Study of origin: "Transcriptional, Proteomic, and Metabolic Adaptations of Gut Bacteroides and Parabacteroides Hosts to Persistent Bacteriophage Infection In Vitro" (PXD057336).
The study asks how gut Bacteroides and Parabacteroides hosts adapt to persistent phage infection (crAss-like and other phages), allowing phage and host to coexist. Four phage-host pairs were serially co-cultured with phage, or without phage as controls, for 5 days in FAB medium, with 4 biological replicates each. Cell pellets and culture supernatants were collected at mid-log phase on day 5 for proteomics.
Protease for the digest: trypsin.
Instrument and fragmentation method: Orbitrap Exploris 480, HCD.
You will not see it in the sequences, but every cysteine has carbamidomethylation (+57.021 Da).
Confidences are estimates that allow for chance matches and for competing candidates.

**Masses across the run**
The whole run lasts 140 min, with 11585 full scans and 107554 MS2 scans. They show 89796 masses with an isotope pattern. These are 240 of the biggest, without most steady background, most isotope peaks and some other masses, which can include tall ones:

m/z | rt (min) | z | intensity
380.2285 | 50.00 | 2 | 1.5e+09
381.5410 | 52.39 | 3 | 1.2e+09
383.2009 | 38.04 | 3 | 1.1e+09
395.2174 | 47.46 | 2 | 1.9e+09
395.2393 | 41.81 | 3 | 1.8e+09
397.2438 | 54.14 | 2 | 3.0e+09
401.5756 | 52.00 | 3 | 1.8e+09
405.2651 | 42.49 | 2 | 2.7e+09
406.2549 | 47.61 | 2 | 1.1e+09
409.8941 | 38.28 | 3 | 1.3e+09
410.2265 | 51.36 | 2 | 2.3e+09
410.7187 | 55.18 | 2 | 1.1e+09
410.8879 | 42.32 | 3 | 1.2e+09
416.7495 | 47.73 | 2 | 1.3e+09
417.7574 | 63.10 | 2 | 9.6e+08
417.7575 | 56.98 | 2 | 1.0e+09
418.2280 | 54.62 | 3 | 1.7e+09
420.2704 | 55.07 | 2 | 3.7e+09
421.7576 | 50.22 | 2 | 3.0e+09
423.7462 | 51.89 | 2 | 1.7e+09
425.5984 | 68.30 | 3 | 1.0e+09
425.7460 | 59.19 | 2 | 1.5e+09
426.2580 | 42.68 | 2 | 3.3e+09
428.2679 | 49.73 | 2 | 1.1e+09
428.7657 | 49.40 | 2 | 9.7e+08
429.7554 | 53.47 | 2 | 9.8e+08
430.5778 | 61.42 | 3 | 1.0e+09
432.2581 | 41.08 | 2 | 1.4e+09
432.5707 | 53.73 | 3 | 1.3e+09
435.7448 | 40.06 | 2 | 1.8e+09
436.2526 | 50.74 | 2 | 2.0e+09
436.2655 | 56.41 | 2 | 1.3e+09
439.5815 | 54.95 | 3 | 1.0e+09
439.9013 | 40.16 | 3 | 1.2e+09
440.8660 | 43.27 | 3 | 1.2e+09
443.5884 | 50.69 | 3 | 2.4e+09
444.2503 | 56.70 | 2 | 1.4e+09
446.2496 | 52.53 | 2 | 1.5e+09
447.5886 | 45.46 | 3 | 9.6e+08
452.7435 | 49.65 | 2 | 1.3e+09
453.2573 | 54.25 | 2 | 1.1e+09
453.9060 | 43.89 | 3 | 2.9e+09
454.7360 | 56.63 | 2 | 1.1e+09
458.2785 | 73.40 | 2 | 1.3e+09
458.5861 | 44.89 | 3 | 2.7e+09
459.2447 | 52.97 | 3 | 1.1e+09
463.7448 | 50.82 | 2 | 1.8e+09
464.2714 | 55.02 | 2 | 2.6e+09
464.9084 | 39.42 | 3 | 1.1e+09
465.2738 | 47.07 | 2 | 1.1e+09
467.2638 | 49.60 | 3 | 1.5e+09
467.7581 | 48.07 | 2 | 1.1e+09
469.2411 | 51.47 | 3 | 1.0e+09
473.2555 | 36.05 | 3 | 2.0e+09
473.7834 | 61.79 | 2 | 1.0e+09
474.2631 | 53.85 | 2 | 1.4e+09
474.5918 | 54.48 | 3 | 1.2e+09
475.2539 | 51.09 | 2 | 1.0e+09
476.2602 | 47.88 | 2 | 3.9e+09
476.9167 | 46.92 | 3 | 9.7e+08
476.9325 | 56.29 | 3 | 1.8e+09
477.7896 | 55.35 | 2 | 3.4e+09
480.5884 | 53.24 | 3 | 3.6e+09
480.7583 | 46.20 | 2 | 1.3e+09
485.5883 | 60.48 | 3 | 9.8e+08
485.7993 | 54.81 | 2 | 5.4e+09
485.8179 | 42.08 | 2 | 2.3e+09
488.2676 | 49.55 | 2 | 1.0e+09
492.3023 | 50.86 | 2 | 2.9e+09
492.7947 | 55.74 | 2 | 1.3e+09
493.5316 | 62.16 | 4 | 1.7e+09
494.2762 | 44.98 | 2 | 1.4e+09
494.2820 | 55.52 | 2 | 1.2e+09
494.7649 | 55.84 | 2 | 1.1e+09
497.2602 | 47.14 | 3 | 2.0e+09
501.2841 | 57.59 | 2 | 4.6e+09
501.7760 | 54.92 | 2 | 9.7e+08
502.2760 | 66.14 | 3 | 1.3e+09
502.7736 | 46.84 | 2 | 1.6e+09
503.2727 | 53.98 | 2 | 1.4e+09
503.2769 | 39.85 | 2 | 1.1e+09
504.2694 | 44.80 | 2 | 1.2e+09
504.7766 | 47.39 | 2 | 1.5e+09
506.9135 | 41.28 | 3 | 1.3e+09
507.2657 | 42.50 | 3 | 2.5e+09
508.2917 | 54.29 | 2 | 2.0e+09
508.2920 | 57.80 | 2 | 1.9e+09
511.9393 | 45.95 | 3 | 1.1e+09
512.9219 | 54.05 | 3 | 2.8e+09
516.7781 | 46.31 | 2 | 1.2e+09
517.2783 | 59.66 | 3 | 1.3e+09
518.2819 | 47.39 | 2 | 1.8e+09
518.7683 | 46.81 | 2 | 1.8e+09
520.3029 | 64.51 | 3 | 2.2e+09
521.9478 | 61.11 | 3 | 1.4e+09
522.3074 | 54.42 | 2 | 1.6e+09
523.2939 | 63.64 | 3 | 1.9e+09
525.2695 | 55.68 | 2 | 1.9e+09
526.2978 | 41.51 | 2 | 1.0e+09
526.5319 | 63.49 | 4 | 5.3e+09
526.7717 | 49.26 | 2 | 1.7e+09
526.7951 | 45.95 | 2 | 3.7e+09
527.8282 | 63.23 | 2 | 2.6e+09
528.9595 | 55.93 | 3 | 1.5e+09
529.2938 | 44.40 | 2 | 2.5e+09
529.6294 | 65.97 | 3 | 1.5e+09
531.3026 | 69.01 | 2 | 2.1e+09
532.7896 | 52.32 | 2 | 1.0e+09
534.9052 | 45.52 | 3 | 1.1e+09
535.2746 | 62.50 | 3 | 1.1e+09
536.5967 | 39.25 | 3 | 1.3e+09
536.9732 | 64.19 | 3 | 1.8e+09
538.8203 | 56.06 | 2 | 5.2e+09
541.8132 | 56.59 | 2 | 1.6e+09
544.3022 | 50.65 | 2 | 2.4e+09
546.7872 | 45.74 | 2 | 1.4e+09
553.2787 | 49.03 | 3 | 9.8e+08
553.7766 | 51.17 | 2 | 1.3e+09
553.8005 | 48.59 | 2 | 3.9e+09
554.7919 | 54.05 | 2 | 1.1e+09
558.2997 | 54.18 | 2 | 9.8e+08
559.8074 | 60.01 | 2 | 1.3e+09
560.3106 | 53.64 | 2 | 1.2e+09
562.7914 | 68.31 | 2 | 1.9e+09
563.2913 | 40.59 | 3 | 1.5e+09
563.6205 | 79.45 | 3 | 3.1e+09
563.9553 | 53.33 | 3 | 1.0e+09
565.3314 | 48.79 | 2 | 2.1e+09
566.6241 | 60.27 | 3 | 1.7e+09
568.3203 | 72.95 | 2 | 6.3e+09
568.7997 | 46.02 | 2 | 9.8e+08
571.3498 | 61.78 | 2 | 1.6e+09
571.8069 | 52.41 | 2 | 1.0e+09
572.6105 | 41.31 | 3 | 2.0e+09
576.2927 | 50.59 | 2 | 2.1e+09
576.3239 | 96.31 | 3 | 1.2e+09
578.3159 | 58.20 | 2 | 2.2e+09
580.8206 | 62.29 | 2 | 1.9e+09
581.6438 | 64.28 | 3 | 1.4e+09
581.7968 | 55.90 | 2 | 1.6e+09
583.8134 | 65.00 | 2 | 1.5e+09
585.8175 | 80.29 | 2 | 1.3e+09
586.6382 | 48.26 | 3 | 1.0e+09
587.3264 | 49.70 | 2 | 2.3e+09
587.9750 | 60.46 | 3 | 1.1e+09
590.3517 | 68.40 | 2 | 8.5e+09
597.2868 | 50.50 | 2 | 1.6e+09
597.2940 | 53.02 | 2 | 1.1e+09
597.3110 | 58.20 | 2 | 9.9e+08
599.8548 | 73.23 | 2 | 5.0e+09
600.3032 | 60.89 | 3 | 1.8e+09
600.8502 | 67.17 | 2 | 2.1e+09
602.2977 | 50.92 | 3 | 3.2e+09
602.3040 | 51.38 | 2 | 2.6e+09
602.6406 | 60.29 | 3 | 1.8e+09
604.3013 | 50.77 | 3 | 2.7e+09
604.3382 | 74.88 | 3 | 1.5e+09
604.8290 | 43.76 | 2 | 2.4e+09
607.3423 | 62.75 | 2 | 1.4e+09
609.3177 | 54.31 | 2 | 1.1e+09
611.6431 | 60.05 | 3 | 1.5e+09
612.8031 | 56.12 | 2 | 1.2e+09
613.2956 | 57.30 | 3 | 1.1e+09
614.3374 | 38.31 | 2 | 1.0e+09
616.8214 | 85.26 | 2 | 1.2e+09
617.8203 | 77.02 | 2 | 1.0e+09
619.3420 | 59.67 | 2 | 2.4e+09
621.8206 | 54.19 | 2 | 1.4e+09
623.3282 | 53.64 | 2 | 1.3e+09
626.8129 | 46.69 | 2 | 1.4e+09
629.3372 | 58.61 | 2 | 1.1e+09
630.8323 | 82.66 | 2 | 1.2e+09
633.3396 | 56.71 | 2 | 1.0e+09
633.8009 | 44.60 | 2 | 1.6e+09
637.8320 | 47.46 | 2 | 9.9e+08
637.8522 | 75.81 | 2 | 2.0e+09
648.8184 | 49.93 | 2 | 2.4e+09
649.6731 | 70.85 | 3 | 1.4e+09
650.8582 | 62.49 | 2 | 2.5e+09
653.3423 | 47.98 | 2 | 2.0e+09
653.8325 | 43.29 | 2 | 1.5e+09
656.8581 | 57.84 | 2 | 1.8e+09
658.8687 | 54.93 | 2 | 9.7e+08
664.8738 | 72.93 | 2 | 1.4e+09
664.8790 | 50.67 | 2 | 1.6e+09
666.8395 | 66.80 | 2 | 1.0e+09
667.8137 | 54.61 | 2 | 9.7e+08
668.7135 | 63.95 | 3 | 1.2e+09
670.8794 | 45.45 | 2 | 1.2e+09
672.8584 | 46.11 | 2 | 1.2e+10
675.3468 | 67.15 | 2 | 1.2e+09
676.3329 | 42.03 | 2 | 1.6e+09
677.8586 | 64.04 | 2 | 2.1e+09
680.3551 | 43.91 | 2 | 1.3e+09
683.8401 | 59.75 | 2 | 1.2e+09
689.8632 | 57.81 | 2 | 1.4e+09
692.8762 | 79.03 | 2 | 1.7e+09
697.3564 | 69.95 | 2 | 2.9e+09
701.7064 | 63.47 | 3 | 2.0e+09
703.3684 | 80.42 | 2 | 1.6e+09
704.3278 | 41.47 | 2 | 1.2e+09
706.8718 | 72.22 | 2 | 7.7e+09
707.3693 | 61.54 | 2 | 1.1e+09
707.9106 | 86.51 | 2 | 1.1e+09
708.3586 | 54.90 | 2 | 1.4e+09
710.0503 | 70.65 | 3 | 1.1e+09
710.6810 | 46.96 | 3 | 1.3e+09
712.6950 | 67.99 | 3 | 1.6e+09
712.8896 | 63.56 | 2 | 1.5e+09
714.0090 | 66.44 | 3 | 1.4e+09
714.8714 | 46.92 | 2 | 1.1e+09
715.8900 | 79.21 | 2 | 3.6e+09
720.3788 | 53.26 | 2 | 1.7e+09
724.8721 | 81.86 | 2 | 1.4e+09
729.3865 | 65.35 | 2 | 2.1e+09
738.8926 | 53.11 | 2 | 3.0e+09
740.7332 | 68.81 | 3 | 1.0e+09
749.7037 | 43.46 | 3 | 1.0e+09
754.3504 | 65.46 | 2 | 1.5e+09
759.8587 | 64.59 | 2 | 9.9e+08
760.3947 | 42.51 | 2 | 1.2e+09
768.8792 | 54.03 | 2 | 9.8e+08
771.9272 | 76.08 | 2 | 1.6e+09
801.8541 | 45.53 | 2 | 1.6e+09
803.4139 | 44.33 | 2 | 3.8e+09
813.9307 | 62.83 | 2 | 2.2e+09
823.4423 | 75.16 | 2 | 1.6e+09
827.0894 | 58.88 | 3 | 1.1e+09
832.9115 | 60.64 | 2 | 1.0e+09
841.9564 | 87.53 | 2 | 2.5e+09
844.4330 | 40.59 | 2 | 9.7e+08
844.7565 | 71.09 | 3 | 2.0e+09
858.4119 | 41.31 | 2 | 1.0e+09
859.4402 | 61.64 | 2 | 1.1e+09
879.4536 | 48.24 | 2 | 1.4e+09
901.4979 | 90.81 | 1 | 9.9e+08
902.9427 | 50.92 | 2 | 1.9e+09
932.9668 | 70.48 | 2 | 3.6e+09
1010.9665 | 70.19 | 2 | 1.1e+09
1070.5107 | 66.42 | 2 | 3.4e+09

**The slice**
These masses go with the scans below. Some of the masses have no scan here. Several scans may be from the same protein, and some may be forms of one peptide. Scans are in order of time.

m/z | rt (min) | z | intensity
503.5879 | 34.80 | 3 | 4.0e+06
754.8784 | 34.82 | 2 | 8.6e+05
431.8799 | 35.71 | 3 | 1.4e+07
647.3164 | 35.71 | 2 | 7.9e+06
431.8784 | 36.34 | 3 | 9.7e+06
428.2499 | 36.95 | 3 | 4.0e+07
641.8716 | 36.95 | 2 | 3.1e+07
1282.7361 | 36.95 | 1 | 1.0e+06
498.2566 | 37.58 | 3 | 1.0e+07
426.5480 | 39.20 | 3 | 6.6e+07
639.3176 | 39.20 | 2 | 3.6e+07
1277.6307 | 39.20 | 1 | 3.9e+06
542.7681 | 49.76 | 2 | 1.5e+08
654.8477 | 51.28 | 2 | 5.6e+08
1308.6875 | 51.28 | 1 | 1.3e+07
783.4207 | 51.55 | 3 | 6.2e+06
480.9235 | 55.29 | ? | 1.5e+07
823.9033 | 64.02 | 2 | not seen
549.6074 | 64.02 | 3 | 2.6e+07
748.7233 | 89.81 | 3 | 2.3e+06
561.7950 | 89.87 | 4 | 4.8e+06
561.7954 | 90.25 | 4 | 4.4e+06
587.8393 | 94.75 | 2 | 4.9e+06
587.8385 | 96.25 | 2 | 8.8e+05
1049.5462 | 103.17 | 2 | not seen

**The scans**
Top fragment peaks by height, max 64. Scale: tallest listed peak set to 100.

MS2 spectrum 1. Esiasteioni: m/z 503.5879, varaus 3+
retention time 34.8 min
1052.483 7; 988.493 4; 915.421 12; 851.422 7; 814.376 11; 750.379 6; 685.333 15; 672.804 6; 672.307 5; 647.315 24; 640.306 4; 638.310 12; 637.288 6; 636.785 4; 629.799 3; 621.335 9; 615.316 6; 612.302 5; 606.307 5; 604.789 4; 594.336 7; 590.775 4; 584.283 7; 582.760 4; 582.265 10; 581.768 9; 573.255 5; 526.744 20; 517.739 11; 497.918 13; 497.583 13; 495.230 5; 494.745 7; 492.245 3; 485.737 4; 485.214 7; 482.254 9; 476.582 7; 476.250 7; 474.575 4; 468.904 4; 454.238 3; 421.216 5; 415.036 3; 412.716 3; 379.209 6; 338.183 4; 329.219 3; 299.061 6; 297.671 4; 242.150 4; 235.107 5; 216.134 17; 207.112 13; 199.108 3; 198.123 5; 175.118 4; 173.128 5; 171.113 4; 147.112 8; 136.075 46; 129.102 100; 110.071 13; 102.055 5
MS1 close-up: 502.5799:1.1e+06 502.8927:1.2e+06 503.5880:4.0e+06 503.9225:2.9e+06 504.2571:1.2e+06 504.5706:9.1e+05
Peptide call: SKIQHTETVM[Oxidation]YR
How sure: high
Fragment ions: 136.075: imm. Y; 647.315: y10++; 526.744: y8++; 216.134: b2; 685.333: y5; 110.071: imm. H; 497.918: p-NH3+++; 497.583: p-H2O+++; 915.421: y7; 638.310: y10-H2O++; 517.739: y8-H2O++; 814.376: y6; 582.265: y9-NH3++; 482.254: p-CH4SO+++; 621.335: y5-CH4SO; 581.768: y9-H2O++; 594.336: b5; 851.422: y7-CH4SO; 1052.483: y8; 485.214: y3; 584.283: y4; 494.745: y8-CH4SO++; 750.379: y6-CH4SO; 615.316: y10-CH4SO++; 379.209: int(IQH); 421.216: y3-CH4SO; 102.055: imm. E; 198.123: b2-H2O; 297.671: b5++; 474.575: y11+++; 242.150: int(IQ); 590.775: y9++; 175.118: y1; 338.183: y2; 454.238: b8-H2O++; 199.108: b2-NH3; 329.219: b3; 412.716: b7++

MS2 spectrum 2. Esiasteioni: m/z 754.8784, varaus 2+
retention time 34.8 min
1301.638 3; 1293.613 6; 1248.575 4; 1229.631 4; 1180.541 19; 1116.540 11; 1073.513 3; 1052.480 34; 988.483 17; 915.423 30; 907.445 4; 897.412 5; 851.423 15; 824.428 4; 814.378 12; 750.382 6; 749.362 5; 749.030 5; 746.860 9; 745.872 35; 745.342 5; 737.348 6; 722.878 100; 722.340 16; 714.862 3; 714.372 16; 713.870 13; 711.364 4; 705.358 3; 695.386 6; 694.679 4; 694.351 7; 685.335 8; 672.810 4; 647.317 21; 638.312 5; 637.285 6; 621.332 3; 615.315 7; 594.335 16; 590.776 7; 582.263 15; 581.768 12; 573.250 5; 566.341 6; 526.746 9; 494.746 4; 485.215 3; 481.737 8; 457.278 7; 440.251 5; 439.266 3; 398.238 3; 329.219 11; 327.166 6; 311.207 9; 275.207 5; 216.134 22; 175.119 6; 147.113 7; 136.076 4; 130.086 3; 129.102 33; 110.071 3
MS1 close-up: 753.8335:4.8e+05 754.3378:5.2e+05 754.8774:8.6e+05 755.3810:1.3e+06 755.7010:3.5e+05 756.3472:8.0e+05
Same neutral mass as scan 1, at another charge and at about the same time. Shared peaks include scan 1's y3, y5, y6, y7, y8, y8++, y9++ and y10++.
Peptide call: SKIQHTETVM[Oxidation]YR
How sure: high
Fragment ions: 722.878: p-CH4SO++; 745.872: p-H2O++; 1052.480: y8; 915.423: y7; 216.134: b2; 647.317: y10++; 1180.541: y9; 988.483: y8-CH4SO; 594.335: b5; 851.423: y7-CH4SO; 582.263: y9-NH3++; 581.768: y9-H2O++; 814.378: y6; 329.219: b3; 1116.540: y9-CH4SO; 526.746: y8++; 311.207: b3-H2O; 685.335: y5; 590.776: y9++; 615.315: y10-CH4SO++; 457.278: b4; 695.386: b6; 750.382: y6-CH4SO; 175.119: y1; 1293.613: y10; 566.341: a5; 440.251: b4-NH3; 897.412: y7-H2O; 638.312: y10-H2O++; 136.076: imm. Y; 494.746: y8-CH4SO++; 824.428: b7; 1229.631: y10-CH4SO; 711.364: y11++; 485.215: y3; 110.071: imm. H; 439.266: b4-H2O; 621.332: y5-CH4SO

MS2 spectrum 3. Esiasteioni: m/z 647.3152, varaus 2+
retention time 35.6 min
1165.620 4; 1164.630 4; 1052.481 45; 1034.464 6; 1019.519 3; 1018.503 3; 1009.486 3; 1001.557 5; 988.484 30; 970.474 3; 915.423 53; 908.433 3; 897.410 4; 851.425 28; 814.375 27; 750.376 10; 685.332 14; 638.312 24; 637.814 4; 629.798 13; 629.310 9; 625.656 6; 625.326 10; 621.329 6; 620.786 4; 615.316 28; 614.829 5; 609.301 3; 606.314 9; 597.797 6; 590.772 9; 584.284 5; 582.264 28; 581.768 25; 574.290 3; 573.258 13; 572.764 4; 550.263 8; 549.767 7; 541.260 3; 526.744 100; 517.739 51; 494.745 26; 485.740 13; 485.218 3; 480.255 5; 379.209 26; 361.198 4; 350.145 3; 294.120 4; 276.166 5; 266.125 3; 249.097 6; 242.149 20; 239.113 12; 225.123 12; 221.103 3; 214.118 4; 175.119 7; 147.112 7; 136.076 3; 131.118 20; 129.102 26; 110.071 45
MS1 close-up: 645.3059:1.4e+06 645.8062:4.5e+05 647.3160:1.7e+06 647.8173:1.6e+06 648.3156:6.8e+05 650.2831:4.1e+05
Compared with scan 1, the neutral mass is about 215.13 Da lighter. Shared peaks include that scan's y3, y4, y5, y6, y7, y8, y8++ and y9++. Shifted by that mass: scan 1's b5 to 379.209 (b3 here).
Peptide call: IQHTETVM[Oxidation]YR
How sure: high
Fragment ions: 526.744: y8++; 915.423: y7; 517.739: y8-H2O++; 110.071: imm. H; 1052.481: y8; 988.484: y8-CH4SO; 615.316: p-CH4SO++; 582.264: y9-NH3++; 851.425: y7-CH4SO; 814.375: y6; 379.209: b3; 494.745: y8-CH4SO++; 581.768: y9-H2O++; 638.312: p-H2O++; 242.149: b2; 685.332: y5; 239.113: int(HT); 225.123: b2-NH3; 750.376: y6-CH4SO; 590.772: y9++; 175.119: y1; 1034.464: y8-H2O; 480.255: b4; 584.284: y4; 361.198: b3-H2O; 897.410: y7-H2O; 609.301: b5; 266.125: int(QH); 485.218: y3; 136.076: imm. Y; 221.103: int(HT-H2O)

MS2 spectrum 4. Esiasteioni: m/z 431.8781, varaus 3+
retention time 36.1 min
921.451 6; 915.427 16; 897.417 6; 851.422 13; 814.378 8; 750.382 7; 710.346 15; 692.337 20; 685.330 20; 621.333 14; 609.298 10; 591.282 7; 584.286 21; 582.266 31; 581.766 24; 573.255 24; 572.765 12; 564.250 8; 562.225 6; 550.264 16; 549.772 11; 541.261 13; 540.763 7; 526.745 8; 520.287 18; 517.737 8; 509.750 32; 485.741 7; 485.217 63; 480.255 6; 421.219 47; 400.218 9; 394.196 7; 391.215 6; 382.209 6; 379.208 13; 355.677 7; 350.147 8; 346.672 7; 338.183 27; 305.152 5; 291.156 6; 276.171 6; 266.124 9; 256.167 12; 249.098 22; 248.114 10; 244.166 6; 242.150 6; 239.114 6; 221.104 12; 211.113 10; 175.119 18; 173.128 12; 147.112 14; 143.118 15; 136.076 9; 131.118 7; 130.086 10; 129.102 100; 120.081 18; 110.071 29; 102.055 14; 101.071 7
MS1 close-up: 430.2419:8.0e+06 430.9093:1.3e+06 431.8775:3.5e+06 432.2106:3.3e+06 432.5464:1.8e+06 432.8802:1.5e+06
Same neutral mass as scan 3, at another charge and at about the same time. The peaks in common include that scan's b5, y1, y3, y4, y5, y6, y7 and y8++.
Peptide call: IQHTETVM[Oxidation]YR
How sure: high
Fragment ions: 485.217: y3; 421.219: y3-CH4SO; 582.266: y9-NH3++; 110.071: imm. H; 338.183: y2; 581.766: y9-H2O++; 584.286: y4; 692.337: b6-H2O; 685.330: y5; 175.119: y1; 520.287: y4-CH4SO; 915.427: y7; 710.346: b6; 621.333: y5-CH4SO; 102.055: imm. E; 379.208: b3; 851.422: y7-CH4SO; 221.104: int(HT-H2O); 609.298: b5; 266.124: int(QH); 136.076: imm. Y; 517.737: y8-H2O++; 526.745: y8++; 814.378: y6; 591.282: b5-H2O; 346.672: b6-H2O++; 101.071: imm. Q; 750.382: y6-CH4SO; 355.677: b6++; 239.114: int(HT); 897.417: y7-H2O; 242.150: b2; 480.255: b4; 305.152: b5++

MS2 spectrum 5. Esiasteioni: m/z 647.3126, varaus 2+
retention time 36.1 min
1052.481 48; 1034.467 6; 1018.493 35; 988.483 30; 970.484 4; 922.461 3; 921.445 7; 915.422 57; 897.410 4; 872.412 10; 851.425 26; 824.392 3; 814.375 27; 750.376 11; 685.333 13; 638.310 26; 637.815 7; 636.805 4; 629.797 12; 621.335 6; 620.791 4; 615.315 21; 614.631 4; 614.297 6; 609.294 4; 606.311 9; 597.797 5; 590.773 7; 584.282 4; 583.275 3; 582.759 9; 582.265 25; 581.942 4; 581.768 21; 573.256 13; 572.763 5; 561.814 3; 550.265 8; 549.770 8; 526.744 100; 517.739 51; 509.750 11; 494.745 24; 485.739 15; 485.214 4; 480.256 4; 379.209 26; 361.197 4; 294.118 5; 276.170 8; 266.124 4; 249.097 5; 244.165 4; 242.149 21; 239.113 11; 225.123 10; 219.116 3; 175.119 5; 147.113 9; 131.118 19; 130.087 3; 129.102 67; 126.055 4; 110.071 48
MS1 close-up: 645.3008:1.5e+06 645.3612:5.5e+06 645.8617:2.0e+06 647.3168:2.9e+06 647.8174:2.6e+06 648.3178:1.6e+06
The same neutral mass as scan 4, in a different charge state and at about the same time. Shared peaks include that scan's b5, y1, y3, y4, y5, y6, y7 and y8++.
Peptide call: IQHTETVM[Oxidation]YR
How sure: high
Fragment ions: 526.744: y8++; 915.422: y7; 517.739: y8-H2O++; 110.071: imm. H; 1052.481: y8; 988.483: y8-CH4SO; 814.375: y6; 638.310: p-H2O++; 851.425: y7-CH4SO; 379.209: b3; 582.265: y9-NH3++; 494.745: y8-CH4SO++; 615.315: p-CH4SO++; 581.768: y9-H2O++; 242.149: b2; 685.333: y5; 239.113: int(HT); 750.376: y6-CH4SO; 225.123: b2-NH3; 590.773: y9++; 1034.467: y8-H2O; 621.335: y5-CH4SO; 175.119: y1; 897.410: y7-H2O; 480.256: b4; 584.282: y4; 361.197: b3-H2O; 609.294: b5; 485.214: y3; 266.124: int(QH)

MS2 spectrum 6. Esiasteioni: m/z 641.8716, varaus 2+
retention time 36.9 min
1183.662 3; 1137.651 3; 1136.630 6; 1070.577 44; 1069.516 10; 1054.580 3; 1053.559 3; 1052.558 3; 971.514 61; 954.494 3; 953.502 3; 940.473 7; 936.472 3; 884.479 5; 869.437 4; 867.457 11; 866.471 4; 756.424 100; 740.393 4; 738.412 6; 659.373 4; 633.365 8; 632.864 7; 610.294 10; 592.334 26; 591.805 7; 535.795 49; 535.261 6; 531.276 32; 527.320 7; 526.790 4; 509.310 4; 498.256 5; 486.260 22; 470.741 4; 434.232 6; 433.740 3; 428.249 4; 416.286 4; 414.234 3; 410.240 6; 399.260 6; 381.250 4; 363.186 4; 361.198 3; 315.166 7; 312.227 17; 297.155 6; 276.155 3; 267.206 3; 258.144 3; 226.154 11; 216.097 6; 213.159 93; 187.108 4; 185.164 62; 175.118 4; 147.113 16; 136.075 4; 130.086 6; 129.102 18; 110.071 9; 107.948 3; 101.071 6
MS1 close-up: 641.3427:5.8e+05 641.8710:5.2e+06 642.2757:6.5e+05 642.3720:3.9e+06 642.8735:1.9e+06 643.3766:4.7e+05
Peptide call: VLVSQPKPASEK
How sure: high
Fragment ions: 756.424: y7; 213.159: b2; 185.164: a2; 971.514: y9; 535.795: y10++; 1070.577: y10; 531.276: y5; 592.334: y11++; 486.260: y9++; 129.102: y1-H2O; 312.227: b3; 147.113: y1; 867.457: y8-NH3; 226.154: int(PK); 633.365: p-H2O++ isotope; 527.320: b5; 632.864: p-H2O++; 315.166: int(VSQ); 297.155: int(VSQ-H2O); 130.086: y1-NH3; 216.097: int(SQ); 1136.630: b11; 399.260: b4; 738.412: y7-H2O; 101.071: imm. Q; 884.479: y8; 187.108: int(VS); 428.249: int(LVSQ); 381.250: b4-H2O; 363.186: y3; 659.373: y6; 866.471: y8-H2O; 509.310: b5-H2O; 526.790: y10-H2O++; 1053.559: y10-NH3; 433.740: y8-H2O++; 954.494: y9-NH3; 953.502: y9-H2O; 258.144: y2-H2O; 276.155: y2; 1183.662: y11
Probably mixed in: VLEAENKHWR, 2+, precursor 641.34. Ions: 175.118: y1; 361.198: y2; 498.256: y3; 740.393: y5; 869.437: y6; 940.473: y7; 1069.516: y8

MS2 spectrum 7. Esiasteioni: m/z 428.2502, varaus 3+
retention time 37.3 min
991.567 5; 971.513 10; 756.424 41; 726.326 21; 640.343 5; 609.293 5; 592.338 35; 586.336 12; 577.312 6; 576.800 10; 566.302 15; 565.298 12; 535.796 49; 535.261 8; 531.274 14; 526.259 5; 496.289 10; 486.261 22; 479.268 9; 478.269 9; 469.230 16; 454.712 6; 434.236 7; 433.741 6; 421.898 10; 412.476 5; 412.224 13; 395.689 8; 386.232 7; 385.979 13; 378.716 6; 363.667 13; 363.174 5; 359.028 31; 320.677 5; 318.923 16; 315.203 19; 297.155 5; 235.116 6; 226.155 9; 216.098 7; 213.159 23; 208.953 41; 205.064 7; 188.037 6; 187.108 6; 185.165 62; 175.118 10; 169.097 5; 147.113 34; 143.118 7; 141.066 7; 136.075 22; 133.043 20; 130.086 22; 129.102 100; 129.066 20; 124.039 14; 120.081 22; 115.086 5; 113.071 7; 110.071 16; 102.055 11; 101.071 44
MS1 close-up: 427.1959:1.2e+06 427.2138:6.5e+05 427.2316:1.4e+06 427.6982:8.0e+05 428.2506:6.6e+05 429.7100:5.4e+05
Same neutral mass as scan 6, at another charge and at about the same time. The peaks in common include that scan's b2, y1, y5, y7, y9, y9++, y10++ and y11++.
Peptide call: VLVSQPKPASEK
How sure: high
Fragment ions: 129.102: y1-H2O; 185.165: a2; 535.796: y10++; 101.071: imm. Q; 756.424: y7; 592.338: y11++; 147.113: y1; 213.159: b2; 486.261: y9++; 130.086: y1-NH3; 531.274: y5; 102.055: imm. E; 971.513: y9; 434.236: y8-NH3++; 433.741: y8-H2O++; 378.716: y7++

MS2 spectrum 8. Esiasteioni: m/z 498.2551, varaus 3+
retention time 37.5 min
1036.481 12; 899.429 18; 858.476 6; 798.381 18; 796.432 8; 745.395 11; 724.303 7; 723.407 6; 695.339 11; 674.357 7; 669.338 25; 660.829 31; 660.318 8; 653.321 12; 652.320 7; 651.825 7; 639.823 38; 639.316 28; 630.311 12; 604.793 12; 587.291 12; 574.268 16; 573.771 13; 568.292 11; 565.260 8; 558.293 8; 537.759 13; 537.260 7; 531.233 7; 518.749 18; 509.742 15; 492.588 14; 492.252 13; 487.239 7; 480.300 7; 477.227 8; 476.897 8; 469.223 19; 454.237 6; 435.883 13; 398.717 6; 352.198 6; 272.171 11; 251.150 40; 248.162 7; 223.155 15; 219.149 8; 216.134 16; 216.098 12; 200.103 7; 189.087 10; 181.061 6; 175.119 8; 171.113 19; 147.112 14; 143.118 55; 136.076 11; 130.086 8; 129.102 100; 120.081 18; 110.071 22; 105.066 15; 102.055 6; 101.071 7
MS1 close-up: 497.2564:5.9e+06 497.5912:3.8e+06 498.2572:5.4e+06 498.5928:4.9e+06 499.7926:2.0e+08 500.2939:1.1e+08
Compared with scan 1, this peptide measures about 16.00 Da lighter. Shared peaks include scan 1's b2 and y1. Shifted by that mass: scan 1's y3 to 469.223, y4 to 568.292, y5 to 669.338, y6 to 798.381, y7 to 899.429.
Peptide call: SKIQHTETVMYR
How sure: high
Fragment ions: 639.823: y10++ isotope; 639.316: y10++; 669.338: y5; 110.071: imm. H; 469.223: y3; 518.749: y8++; 899.429: y7; 798.381: y6; 574.268: y9-NH3++; 216.134: b2; 509.742: y8-H2O++; 492.588: p-H2O+++ isotope; 573.771: y9-H2O++; 492.252: p-H2O+++; 630.311: y10-H2O++; 1036.481: y8; 568.292: y4; 136.076: imm. Y; 175.119: y1; 101.071: imm. Q; 102.055: imm. E; 454.237: b8-H2O++

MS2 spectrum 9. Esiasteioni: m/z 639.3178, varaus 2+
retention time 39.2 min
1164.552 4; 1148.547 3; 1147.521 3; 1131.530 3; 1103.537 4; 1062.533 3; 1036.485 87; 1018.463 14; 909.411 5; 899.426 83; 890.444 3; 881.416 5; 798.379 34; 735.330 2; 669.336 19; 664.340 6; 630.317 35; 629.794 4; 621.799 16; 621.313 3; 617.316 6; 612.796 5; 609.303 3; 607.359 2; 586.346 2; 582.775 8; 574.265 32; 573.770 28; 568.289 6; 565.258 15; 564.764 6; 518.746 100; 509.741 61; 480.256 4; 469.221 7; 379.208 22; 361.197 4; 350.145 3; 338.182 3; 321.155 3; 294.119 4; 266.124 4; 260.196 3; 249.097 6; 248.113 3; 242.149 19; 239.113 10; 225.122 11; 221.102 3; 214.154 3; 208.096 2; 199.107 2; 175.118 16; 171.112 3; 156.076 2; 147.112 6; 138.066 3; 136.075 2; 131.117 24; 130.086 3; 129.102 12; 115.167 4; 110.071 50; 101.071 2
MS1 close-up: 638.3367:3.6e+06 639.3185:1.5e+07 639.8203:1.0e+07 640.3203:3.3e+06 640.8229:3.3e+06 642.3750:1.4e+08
Against scan 5, this peptide measures about 15.99 Da lighter. The peaks in common include that scan's b2, b3, b4, b5 and y1. Moved by the same mass: scan 5's y3 to 469.221, y4 to 568.289, y5 to 669.336, y6 to 798.379, y7 to 899.426.
Peptide call: IQHTETVMYR
How sure: high
Fragment ions: 518.746: y8++; 1036.485: y8; 899.426: y7; 509.741: y8-H2O++; 110.071: imm. H; 630.317: p-H2O++; 798.379: y6; 574.265: y9-NH3++; 573.770: y9-H2O++; 379.208: b3; 242.149: b2; 669.336: y5; 175.118: y1; 225.122: b2-NH3; 239.113: int(HT); 582.775: y9++; 469.221: y3; 568.289: y4; 881.416: y7-H2O; 480.256: b4; 266.124: int(QH); 361.197: b3-H2O; 1164.552: y9; 338.182: y2; 214.154: a2; 221.102: int(HT-H2O); 1147.521: y9-NH3; 609.303: b5; 321.155: y2-NH3; 136.075: imm. Y; 101.071: imm. Q

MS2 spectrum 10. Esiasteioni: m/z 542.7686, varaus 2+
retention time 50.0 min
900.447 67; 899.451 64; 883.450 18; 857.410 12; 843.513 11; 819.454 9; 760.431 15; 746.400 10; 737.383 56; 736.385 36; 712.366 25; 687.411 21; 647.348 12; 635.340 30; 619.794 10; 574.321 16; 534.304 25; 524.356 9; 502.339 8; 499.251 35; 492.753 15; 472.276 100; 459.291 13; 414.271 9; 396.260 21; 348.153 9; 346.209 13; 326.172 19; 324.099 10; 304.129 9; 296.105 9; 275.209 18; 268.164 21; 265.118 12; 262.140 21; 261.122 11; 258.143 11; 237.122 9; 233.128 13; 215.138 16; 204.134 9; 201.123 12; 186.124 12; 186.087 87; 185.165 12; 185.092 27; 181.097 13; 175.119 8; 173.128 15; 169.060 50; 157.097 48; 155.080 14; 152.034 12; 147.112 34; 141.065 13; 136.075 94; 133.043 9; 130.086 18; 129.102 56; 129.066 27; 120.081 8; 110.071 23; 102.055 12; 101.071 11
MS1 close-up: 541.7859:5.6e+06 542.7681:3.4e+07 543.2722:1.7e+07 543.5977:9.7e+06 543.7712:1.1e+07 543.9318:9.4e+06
Peptide call: SPYYDIAQK
How sure: high
Fragment ions: 136.075: imm. Y; 900.447: y7; 129.102: y1-H2O; 737.383: y6; 157.097: a2; 499.251: y8++; 147.112: y1; 185.092: b2; 130.086: y1-NH3; 574.321: y5; 346.209: y3; 459.291: y4; 101.071: imm. Q; 258.143: y2-NH3; 348.153: b3

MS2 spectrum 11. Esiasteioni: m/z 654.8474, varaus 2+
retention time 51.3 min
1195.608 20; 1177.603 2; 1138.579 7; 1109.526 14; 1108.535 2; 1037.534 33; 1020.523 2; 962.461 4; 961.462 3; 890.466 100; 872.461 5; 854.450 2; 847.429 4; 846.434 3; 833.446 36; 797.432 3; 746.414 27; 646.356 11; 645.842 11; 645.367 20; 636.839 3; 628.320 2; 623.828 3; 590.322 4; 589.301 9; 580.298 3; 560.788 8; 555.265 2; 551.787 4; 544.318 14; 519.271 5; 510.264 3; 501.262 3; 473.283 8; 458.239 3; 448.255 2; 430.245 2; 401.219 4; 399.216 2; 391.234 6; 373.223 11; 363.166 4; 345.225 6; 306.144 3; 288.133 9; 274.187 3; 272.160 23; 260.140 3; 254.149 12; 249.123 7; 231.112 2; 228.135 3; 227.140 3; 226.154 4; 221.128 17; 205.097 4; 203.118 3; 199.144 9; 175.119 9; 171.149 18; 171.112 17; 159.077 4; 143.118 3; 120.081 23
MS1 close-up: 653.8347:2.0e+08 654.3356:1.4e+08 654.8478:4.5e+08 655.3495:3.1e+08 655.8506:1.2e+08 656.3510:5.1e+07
Peptide call: IGTFGSTTAQAVR
How sure: high
Fragment ions: 890.466: y9; 833.446: y8; 1037.534: y10; 746.414: y7; 120.081: imm. F; 272.160: b3; 645.367: y6; 1195.608: y12; 171.112: b2; 221.128: int(TF-CO); 544.318: y5; 254.149: b3-H2O; 645.842: p-H2O++; 589.301: y12-H2O++; 288.133: int(GTF-H2O); 175.119: y1; 560.788: y11-H2O++; 473.283: y4; 249.123: int(TF); 1138.579: y11; 345.225: y3; 872.461: y9-H2O; 519.271: y10++; 205.097: int(FG); 159.077: int(GT); 401.219: b4-H2O; 363.166: int(GTFG); 510.264: y10-H2O++; 306.144: int(GTF); 274.187: y2; 458.239: b5-H2O; 143.118: a2; 231.112: int(TF-H2O); 1177.603: y12-H2O

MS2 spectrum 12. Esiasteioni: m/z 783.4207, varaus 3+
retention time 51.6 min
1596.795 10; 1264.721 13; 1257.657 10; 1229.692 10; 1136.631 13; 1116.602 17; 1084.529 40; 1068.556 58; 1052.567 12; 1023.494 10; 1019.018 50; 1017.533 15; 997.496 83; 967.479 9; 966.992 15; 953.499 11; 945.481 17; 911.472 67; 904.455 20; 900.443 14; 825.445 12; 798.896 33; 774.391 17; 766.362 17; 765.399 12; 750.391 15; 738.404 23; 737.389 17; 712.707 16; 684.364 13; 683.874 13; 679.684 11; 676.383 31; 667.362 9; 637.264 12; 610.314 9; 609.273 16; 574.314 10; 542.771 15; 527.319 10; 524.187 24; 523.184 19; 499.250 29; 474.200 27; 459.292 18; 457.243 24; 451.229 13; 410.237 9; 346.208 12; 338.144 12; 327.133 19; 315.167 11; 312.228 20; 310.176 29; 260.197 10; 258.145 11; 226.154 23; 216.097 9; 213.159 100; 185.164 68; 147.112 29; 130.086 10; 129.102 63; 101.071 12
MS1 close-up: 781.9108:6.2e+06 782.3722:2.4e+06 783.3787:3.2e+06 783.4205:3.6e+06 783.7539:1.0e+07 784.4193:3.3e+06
Against scan 7, the neutral mass is about 1065.51 Da heavier. The peaks in common include that scan's b2 and y1. Moved by the same mass, divided by the ion's charge: scan 7's y5 to 1596.795 (y14 here), y7++ to 911.472 (y16++ here), y9++ to 1019.018 (y18++ here), y10++ to 1068.556 (y19++ here).
Peptide call: VLVSQPKPASEKSPYYDIAQK
How sure: high
Fragment ions: 213.159: b2; 997.496: y8; 185.164: a2; 911.472: y16++; 129.102: y1-H2O; 1068.556: y19++; 1019.018: y18++; 1084.529: y9; 798.896: y14++; 676.383: b13++; 147.112: y1; 499.250: y8++; 226.154: int(PK); 312.228: b3; 327.133: int(YY); 459.292: y4; 737.389: y6; 945.481: b17++; 712.707: y19+++; 966.992: y17-NH3++; 542.771: y9++; 900.443: y7; 1264.721: b12; 1136.631: b11; 101.071: imm. Q; 346.208: y3; 679.684: y18+++; 258.145: y2-NH3; 315.167: int(VSQ); 130.086: y1-NH3; 527.319: b5; 1596.795: y14; 574.314: y5; 610.314: int(PKPASE); 216.097: int(SQ)
Probably mixed in: AEHLVLPRPEDYK, 2+, precursor 783.92. Ions: 310.176: y2; 338.144: b3; 451.229: b4; 904.455: y7; 1017.533: y8; 1116.602: y9; 1229.692: y10; 1257.657: b11

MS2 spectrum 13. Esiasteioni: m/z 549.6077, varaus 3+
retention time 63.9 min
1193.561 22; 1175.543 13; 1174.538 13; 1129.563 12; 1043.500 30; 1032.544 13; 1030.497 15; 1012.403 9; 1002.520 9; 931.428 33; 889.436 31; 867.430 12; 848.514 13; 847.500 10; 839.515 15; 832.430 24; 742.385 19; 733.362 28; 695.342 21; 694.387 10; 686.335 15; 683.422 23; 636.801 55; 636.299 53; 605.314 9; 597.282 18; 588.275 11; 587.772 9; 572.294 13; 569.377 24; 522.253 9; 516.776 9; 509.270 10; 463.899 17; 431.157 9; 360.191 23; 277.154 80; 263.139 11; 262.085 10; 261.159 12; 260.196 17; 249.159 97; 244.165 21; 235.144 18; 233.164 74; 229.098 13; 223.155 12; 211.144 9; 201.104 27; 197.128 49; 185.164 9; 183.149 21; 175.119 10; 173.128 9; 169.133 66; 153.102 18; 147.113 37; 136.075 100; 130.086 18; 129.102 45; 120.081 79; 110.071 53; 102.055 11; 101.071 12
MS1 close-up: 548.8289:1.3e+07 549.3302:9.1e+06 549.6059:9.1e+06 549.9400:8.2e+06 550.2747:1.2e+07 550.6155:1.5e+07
Peptide call: YLVPMSDVHTDEIK
How sure: high
Fragment ions: 136.075: imm. Y; 249.159: a2; 277.154: b2; 636.801: y11++ isotope; 636.299: y11++; 110.071: imm. H; 129.102: y1-H2O; 147.113: y1; 1043.500: y9; 130.086: y1-NH3; 260.196: y2; 1175.543: y10 isotope; 1174.538: y10; 102.055: imm. E; 588.275: y10++ isotope; 431.157: int(PMSD); 605.314: y5; 587.772: y10++; 522.253: y9++
Probably mixed in: M[Oxidation]NNLQSIVSHFNTK, 3+, precursor 550.27. Ions: 262.085: b2; 509.270: y4; 733.362: y6; 832.430: y7; 1032.544: y9

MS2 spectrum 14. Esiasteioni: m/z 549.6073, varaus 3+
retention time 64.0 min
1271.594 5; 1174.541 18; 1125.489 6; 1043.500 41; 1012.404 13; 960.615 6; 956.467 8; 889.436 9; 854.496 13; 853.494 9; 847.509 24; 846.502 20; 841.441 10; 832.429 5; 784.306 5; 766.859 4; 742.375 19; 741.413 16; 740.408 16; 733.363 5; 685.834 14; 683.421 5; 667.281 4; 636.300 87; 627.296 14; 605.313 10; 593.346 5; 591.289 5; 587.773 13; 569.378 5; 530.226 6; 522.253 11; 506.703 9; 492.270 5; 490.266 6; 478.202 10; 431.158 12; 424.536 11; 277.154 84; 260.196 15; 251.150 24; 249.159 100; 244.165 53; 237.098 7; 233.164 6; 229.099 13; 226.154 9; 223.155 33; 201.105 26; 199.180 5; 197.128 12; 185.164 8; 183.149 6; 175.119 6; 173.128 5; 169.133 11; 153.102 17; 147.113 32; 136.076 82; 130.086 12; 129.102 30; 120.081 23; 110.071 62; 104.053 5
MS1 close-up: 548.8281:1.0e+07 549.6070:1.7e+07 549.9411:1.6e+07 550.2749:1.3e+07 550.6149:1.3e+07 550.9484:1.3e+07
Same precursor as scan 13 and at about the same time. The peaks in common include that scan's y1, y2, y5, y9, y9++, y10, y10++ and y11++.
Peptide call: YLVPMSDVHTDEIK
How sure: high
Fragment ions: 249.159: a2; 636.300: y11++; 277.154: b2; 136.076: imm. Y; 110.071: imm. H; 1043.500: y9; 147.113: y1; 129.102: y1-H2O; 201.105: int(PM-CO); 742.375: y6; 1174.541: y10; 260.196: y2; 685.834: y12++; 627.296: y11-H2O++; 229.099: int(PM); 587.773: y10++; 197.128: int(VP); 431.158: int(PMSD); 130.086: y1-NH3; 522.253: y9++; 169.133: int(VP-CO); 424.536: y11+++; 605.313: y5; 841.441: y7; 956.467: y8; 530.226: int(PMSDV); 104.053: imm. M; 1271.594: y11

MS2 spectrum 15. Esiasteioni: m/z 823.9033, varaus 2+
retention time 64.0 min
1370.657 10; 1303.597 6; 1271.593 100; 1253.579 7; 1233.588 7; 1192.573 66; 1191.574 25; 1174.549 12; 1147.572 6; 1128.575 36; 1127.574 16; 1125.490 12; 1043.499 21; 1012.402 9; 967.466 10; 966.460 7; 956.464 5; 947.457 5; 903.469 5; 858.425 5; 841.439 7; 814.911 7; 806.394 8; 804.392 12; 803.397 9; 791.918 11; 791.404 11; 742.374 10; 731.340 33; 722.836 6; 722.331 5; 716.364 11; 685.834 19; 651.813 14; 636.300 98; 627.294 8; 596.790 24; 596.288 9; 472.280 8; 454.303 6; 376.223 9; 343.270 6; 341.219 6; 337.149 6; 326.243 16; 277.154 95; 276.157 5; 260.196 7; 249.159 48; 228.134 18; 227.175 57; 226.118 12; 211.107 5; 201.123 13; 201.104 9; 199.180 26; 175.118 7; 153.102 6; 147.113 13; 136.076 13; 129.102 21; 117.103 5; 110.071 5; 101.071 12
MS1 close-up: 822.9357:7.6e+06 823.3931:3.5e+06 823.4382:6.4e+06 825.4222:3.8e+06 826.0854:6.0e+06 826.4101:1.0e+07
The same neutral mass as scan 14, at another charge and at about the same time. Shared peaks include scan 14's y6, y7, y8, y9, y10, y11, y11++ and y12++.
Peptide call: YLVPMSDVHTDEIK
How sure: high
Fragment ions: 1271.593: y11; 636.300: y11++; 277.154: b2; 249.159: a2; 1043.499: y9; 129.102: y1-H2O; 685.834: y12++; 136.076: imm. Y; 147.113: y1; 1174.549: y10; 742.374: y6; 1370.657: y12; 376.223: b3; 627.294: y11-H2O++; 841.439: y7; 260.196: y2; 814.911: p-H2O++; 1253.579: y11-H2O; 956.464: y8; 110.071: imm. H
Probably mixed in: LLVQPQYSPM[Oxidation]PVEK, 2+, precursor 822.94. Ions: 227.175: b2; 276.157: y2; 326.243: b3; 454.303: b4; 716.364: y6; 803.397: y7; 966.460: y8; 1191.574: y10

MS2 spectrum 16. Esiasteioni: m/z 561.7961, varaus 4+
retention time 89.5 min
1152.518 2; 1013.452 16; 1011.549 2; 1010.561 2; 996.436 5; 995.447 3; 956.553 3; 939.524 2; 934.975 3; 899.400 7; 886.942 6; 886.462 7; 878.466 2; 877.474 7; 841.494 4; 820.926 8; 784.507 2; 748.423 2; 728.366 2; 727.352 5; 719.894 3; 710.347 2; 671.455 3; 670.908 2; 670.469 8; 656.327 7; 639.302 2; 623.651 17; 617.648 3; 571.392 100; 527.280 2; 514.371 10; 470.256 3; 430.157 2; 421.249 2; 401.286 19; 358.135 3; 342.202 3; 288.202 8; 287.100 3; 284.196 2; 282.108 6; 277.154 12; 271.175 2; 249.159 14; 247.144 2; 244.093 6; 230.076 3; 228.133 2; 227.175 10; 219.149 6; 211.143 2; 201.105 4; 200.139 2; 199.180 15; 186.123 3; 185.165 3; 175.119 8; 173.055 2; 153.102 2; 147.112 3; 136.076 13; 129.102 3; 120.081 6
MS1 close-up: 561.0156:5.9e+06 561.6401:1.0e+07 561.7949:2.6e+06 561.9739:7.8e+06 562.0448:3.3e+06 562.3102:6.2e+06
Compared with scan 13, the neutral mass is about 597.35 Da heavier. The peaks in common include that scan's b2 and y1. Shifted by that mass, divided by the ion's charge: scan 13's y9++ to 820.926 (y14++ here), y11++ to 934.975 (y16++ here).
Peptide call: YLVPMSDVHTDEIKNLLEK
How sure: fairly high
Fragment ions: 623.651: y16+++; 249.159: a2; 136.076: imm. Y; 277.154: b2; 820.926: y14++; 129.102: y1-H2O; 934.975: y16++; 147.112: y1; 719.894: y12++
Probably mixed in: LLDQGEAGDNVGLLLR, 3+, precursor 561.64. Ions: 175.119: y1; 227.175: b2; 288.202: y2; 342.202: b3; 401.286: y3; 514.371: y4; 527.280: b5; 571.392: y5; 656.327: b6; 784.507: y7; 956.553: y9; 1013.452: b10

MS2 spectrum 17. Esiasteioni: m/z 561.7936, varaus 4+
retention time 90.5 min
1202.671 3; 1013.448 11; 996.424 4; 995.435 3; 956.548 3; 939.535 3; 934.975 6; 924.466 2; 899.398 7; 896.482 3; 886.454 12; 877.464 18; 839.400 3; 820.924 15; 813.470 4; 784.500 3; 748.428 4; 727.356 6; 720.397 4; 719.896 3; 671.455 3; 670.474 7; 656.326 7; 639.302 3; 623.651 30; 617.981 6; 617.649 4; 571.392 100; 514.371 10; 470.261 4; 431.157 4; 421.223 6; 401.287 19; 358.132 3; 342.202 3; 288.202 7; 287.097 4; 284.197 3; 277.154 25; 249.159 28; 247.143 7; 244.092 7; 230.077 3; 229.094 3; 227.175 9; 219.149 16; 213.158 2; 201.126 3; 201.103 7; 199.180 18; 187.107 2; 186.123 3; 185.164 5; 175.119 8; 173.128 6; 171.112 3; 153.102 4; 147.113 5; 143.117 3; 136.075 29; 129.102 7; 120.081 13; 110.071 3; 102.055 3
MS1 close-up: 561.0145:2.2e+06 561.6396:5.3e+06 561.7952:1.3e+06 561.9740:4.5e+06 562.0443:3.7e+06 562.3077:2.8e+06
The same precursor as scan 16. The peaks in common include scan 16's b2, y1, y12++, y14++, y16++ and y16+++.
Peptide call: YLVPMSDVHTDEIKNLLEK
How sure: fairly high
Fragment ions: 623.651: y16+++; 136.075: imm. Y; 249.159: a2; 277.154: b2; 820.924: y14++; 886.454: y15++; 129.102: y1-H2O; 934.975: y16++; 147.113: y1; 431.157: int(PMSD); 720.397: y12++ isotope; 719.896: y12++; 102.055: imm. E; 110.071: imm. H; 1202.671: y10
Probably mixed in: LLDQGEAGDNVGLLLR, 3+, precursor 561.64. Ions: 175.119: y1; 227.175: b2; 288.202: y2; 342.202: b3; 401.287: y3; 470.261: b4; 514.371: y4; 571.392: y5; 656.326: b6; 727.356: b7; 784.500: y7; 956.548: y9; 1013.448: b10

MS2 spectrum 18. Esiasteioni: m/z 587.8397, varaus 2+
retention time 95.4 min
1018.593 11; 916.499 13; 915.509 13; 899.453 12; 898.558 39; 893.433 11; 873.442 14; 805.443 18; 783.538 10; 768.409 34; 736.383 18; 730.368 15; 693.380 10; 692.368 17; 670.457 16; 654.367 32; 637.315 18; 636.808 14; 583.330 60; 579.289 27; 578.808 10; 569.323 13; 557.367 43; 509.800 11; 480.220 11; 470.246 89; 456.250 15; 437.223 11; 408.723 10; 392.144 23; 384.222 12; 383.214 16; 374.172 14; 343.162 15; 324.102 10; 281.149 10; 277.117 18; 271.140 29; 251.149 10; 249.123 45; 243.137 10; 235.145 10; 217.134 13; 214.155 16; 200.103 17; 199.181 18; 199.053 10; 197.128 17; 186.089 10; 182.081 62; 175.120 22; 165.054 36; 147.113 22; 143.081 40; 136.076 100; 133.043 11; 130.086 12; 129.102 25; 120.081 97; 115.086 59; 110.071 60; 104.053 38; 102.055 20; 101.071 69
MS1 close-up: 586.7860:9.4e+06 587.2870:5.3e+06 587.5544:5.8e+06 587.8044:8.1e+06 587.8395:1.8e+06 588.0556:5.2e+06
Peptide call: FEDLLPSIIK
How sure: high
Fragment ions: 120.081: imm. F; 249.123: a2; 557.367: y5; 898.558: y8; 129.102: y1-H2O; 392.144: b3; 147.113: y1; 102.055: imm. E; 277.117: b2; 670.457: y6; 130.086: y1-NH3; 783.538: y7
Probably mixed in: AAQLLNDLHVPFEMNALSAHR, 4+, precursor 587.55. Ions: 143.081: b2; 175.120: y1; 271.140: b3; 383.214: y3; 384.222: b4; 470.246: y4; 583.330: y5; 654.367: y6; 768.409: y7; 899.453: y8

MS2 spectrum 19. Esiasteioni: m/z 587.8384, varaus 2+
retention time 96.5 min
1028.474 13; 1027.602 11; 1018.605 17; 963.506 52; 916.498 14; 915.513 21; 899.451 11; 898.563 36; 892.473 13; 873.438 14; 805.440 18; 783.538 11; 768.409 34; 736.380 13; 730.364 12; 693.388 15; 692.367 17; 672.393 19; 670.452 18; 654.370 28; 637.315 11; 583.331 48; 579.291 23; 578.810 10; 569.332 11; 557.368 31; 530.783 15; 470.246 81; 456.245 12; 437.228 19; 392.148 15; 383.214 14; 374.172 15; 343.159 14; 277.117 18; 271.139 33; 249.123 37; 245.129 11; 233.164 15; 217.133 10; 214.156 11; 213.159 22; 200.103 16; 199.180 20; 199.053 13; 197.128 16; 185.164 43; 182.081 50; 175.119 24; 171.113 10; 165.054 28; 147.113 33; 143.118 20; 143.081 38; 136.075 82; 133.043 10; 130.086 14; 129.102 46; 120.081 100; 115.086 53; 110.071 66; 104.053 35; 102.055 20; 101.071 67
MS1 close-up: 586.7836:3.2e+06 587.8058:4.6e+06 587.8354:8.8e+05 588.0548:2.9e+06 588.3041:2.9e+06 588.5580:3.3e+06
Same precursor as scan 18. The peaks in common include scan 18's b2, b3, y1, y5, y6, y7 and y8.
Peptide call: FEDLLPSIIK
How sure: high
Fragment ions: 120.081: imm. F; 129.102: y1-H2O; 249.123: a2; 898.563: y8; 147.113: y1; 557.368: y5; 102.055: imm. E; 670.452: y6; 277.117: b2; 392.148: b3; 130.086: y1-NH3; 1027.602: y9; 783.538: y7
Probably mixed in: AAQLLNDLHVPFEMNALSAHR, 4+, precursor 587.55. Ions: 143.081: b2; 175.119: y1; 271.139: b3; 383.214: y3; 470.246: y4; 583.331: y5; 654.370: y6; 768.409: y7; 899.451: y8

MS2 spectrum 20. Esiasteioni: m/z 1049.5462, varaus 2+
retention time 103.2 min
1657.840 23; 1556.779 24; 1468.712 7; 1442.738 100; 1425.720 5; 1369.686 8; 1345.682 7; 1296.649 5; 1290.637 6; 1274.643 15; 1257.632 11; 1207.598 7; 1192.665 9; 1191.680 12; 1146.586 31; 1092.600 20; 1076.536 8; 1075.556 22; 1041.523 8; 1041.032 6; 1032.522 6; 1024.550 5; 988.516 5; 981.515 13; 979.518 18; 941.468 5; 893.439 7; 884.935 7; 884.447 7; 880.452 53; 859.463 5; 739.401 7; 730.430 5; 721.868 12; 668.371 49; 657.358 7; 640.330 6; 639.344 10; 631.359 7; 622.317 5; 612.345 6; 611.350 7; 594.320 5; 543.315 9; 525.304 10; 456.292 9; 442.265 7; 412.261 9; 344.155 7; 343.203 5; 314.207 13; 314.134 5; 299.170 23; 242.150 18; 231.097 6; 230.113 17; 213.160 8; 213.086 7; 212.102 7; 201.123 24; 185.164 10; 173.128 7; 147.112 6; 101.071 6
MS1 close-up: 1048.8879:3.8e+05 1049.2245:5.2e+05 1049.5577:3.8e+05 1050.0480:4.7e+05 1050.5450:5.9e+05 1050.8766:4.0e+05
Peptide call: no reliable match
Seems to contain ions of: SLIQTNPAQASEEVEELLK, 2+, precursor 1050.05. Ions: 147.112: y1; 201.123: b2; 314.207: b3; 442.265: b4; 543.315: b5; 657.358: b6; 730.430: y6; 988.516: y8; 1075.556: y9; 1146.586: y10; 1274.643: y11; 1345.682: y12; 1442.738: y13; 1556.779: y14

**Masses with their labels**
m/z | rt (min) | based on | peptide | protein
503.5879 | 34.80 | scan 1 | SKIQHTETVM[Oxidation]YR | Uroporphyrinogen-III synthase (A0A3E4IJI4)
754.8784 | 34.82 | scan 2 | SKIQHTETVM[Oxidation]YR | Uroporphyrinogen-III synthase (A0A3E4IJI4)
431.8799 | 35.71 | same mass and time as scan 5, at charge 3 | IQHTETVM[Oxidation]YR | Uroporphyrinogen-III synthase (A0A3E4IJI4)
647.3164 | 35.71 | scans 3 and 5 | IQHTETVM[Oxidation]YR | Uroporphyrinogen-III synthase (A0A3E4IJI4)
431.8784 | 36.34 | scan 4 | IQHTETVM[Oxidation]YR | Uroporphyrinogen-III synthase (A0A3E4IJI4)
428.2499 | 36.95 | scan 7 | VLVSQPKPASEK | Uroporphyrinogen-III synthase (A0A3E4IJI4)
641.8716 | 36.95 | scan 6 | VLVSQPKPASEK | Uroporphyrinogen-III synthase (A0A3E4IJI4)
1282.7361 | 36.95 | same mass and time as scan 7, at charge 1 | VLVSQPKPASEK | Uroporphyrinogen-III synthase (A0A3E4IJI4)
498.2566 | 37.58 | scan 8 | SKIQHTETVMYR | Uroporphyrinogen-III synthase (A0A3E4IJI4)
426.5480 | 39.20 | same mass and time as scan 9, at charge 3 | IQHTETVMYR | Uroporphyrinogen-III synthase (A0A3E4IJI4)
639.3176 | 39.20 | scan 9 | IQHTETVMYR | Uroporphyrinogen-III synthase (A0A3E4IJI4)
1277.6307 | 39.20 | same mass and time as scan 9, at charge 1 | IQHTETVMYR | Uroporphyrinogen-III synthase (A0A3E4IJI4)
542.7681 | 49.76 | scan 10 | SPYYDIAQK | Uroporphyrinogen-III synthase (A0A3E4IJI4)
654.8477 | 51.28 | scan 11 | IGTFGSTTAQAVR | Uroporphyrinogen-III synthase (A0A3E4IJI4)
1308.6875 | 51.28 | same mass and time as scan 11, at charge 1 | IGTFGSTTAQAVR | Uroporphyrinogen-III synthase (A0A3E4IJI4)
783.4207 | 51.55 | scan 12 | VLVSQPKPASEKSPYYDIAQK | Uroporphyrinogen-III synthase (A0A3E4IJI4)
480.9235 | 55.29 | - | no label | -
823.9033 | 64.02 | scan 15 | YLVPMSDVHTDEIK | Uroporphyrinogen-III synthase (A0A3E4IJI4)
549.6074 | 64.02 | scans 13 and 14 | YLVPMSDVHTDEIK | Uroporphyrinogen-III synthase (A0A3E4IJI4)
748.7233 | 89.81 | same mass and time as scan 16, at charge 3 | YLVPMSDVHTDEIKNLLEK | Uroporphyrinogen-III synthase (A0A3E4IJI4)
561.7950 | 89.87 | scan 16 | YLVPMSDVHTDEIKNLLEK | Uroporphyrinogen-III synthase (A0A3E4IJI4)
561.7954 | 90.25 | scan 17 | YLVPMSDVHTDEIKNLLEK | Uroporphyrinogen-III synthase (A0A3E4IJI4)
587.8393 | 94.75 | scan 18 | FEDLLPSIIK | Uroporphyrinogen-III synthase (A0A3E4IJI4)
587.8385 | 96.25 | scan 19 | FEDLLPSIIK | Uroporphyrinogen-III synthase (A0A3E4IJI4)
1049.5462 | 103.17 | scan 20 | no label | -

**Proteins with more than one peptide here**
- Scans 1, 2, 3, 4, 5, 6, 7, 8, 9, 10, 11, 12, 13, 14, 15, 16, 17, 18 and 19: 9 peptides of Uroporphyrinogen-III synthase (DW712_23340, A0A3E4IJI4, Bacteroides intestinalis). These scans cover residues 6-26, 118-127, 133-163 and 205-217 of its 250 residues.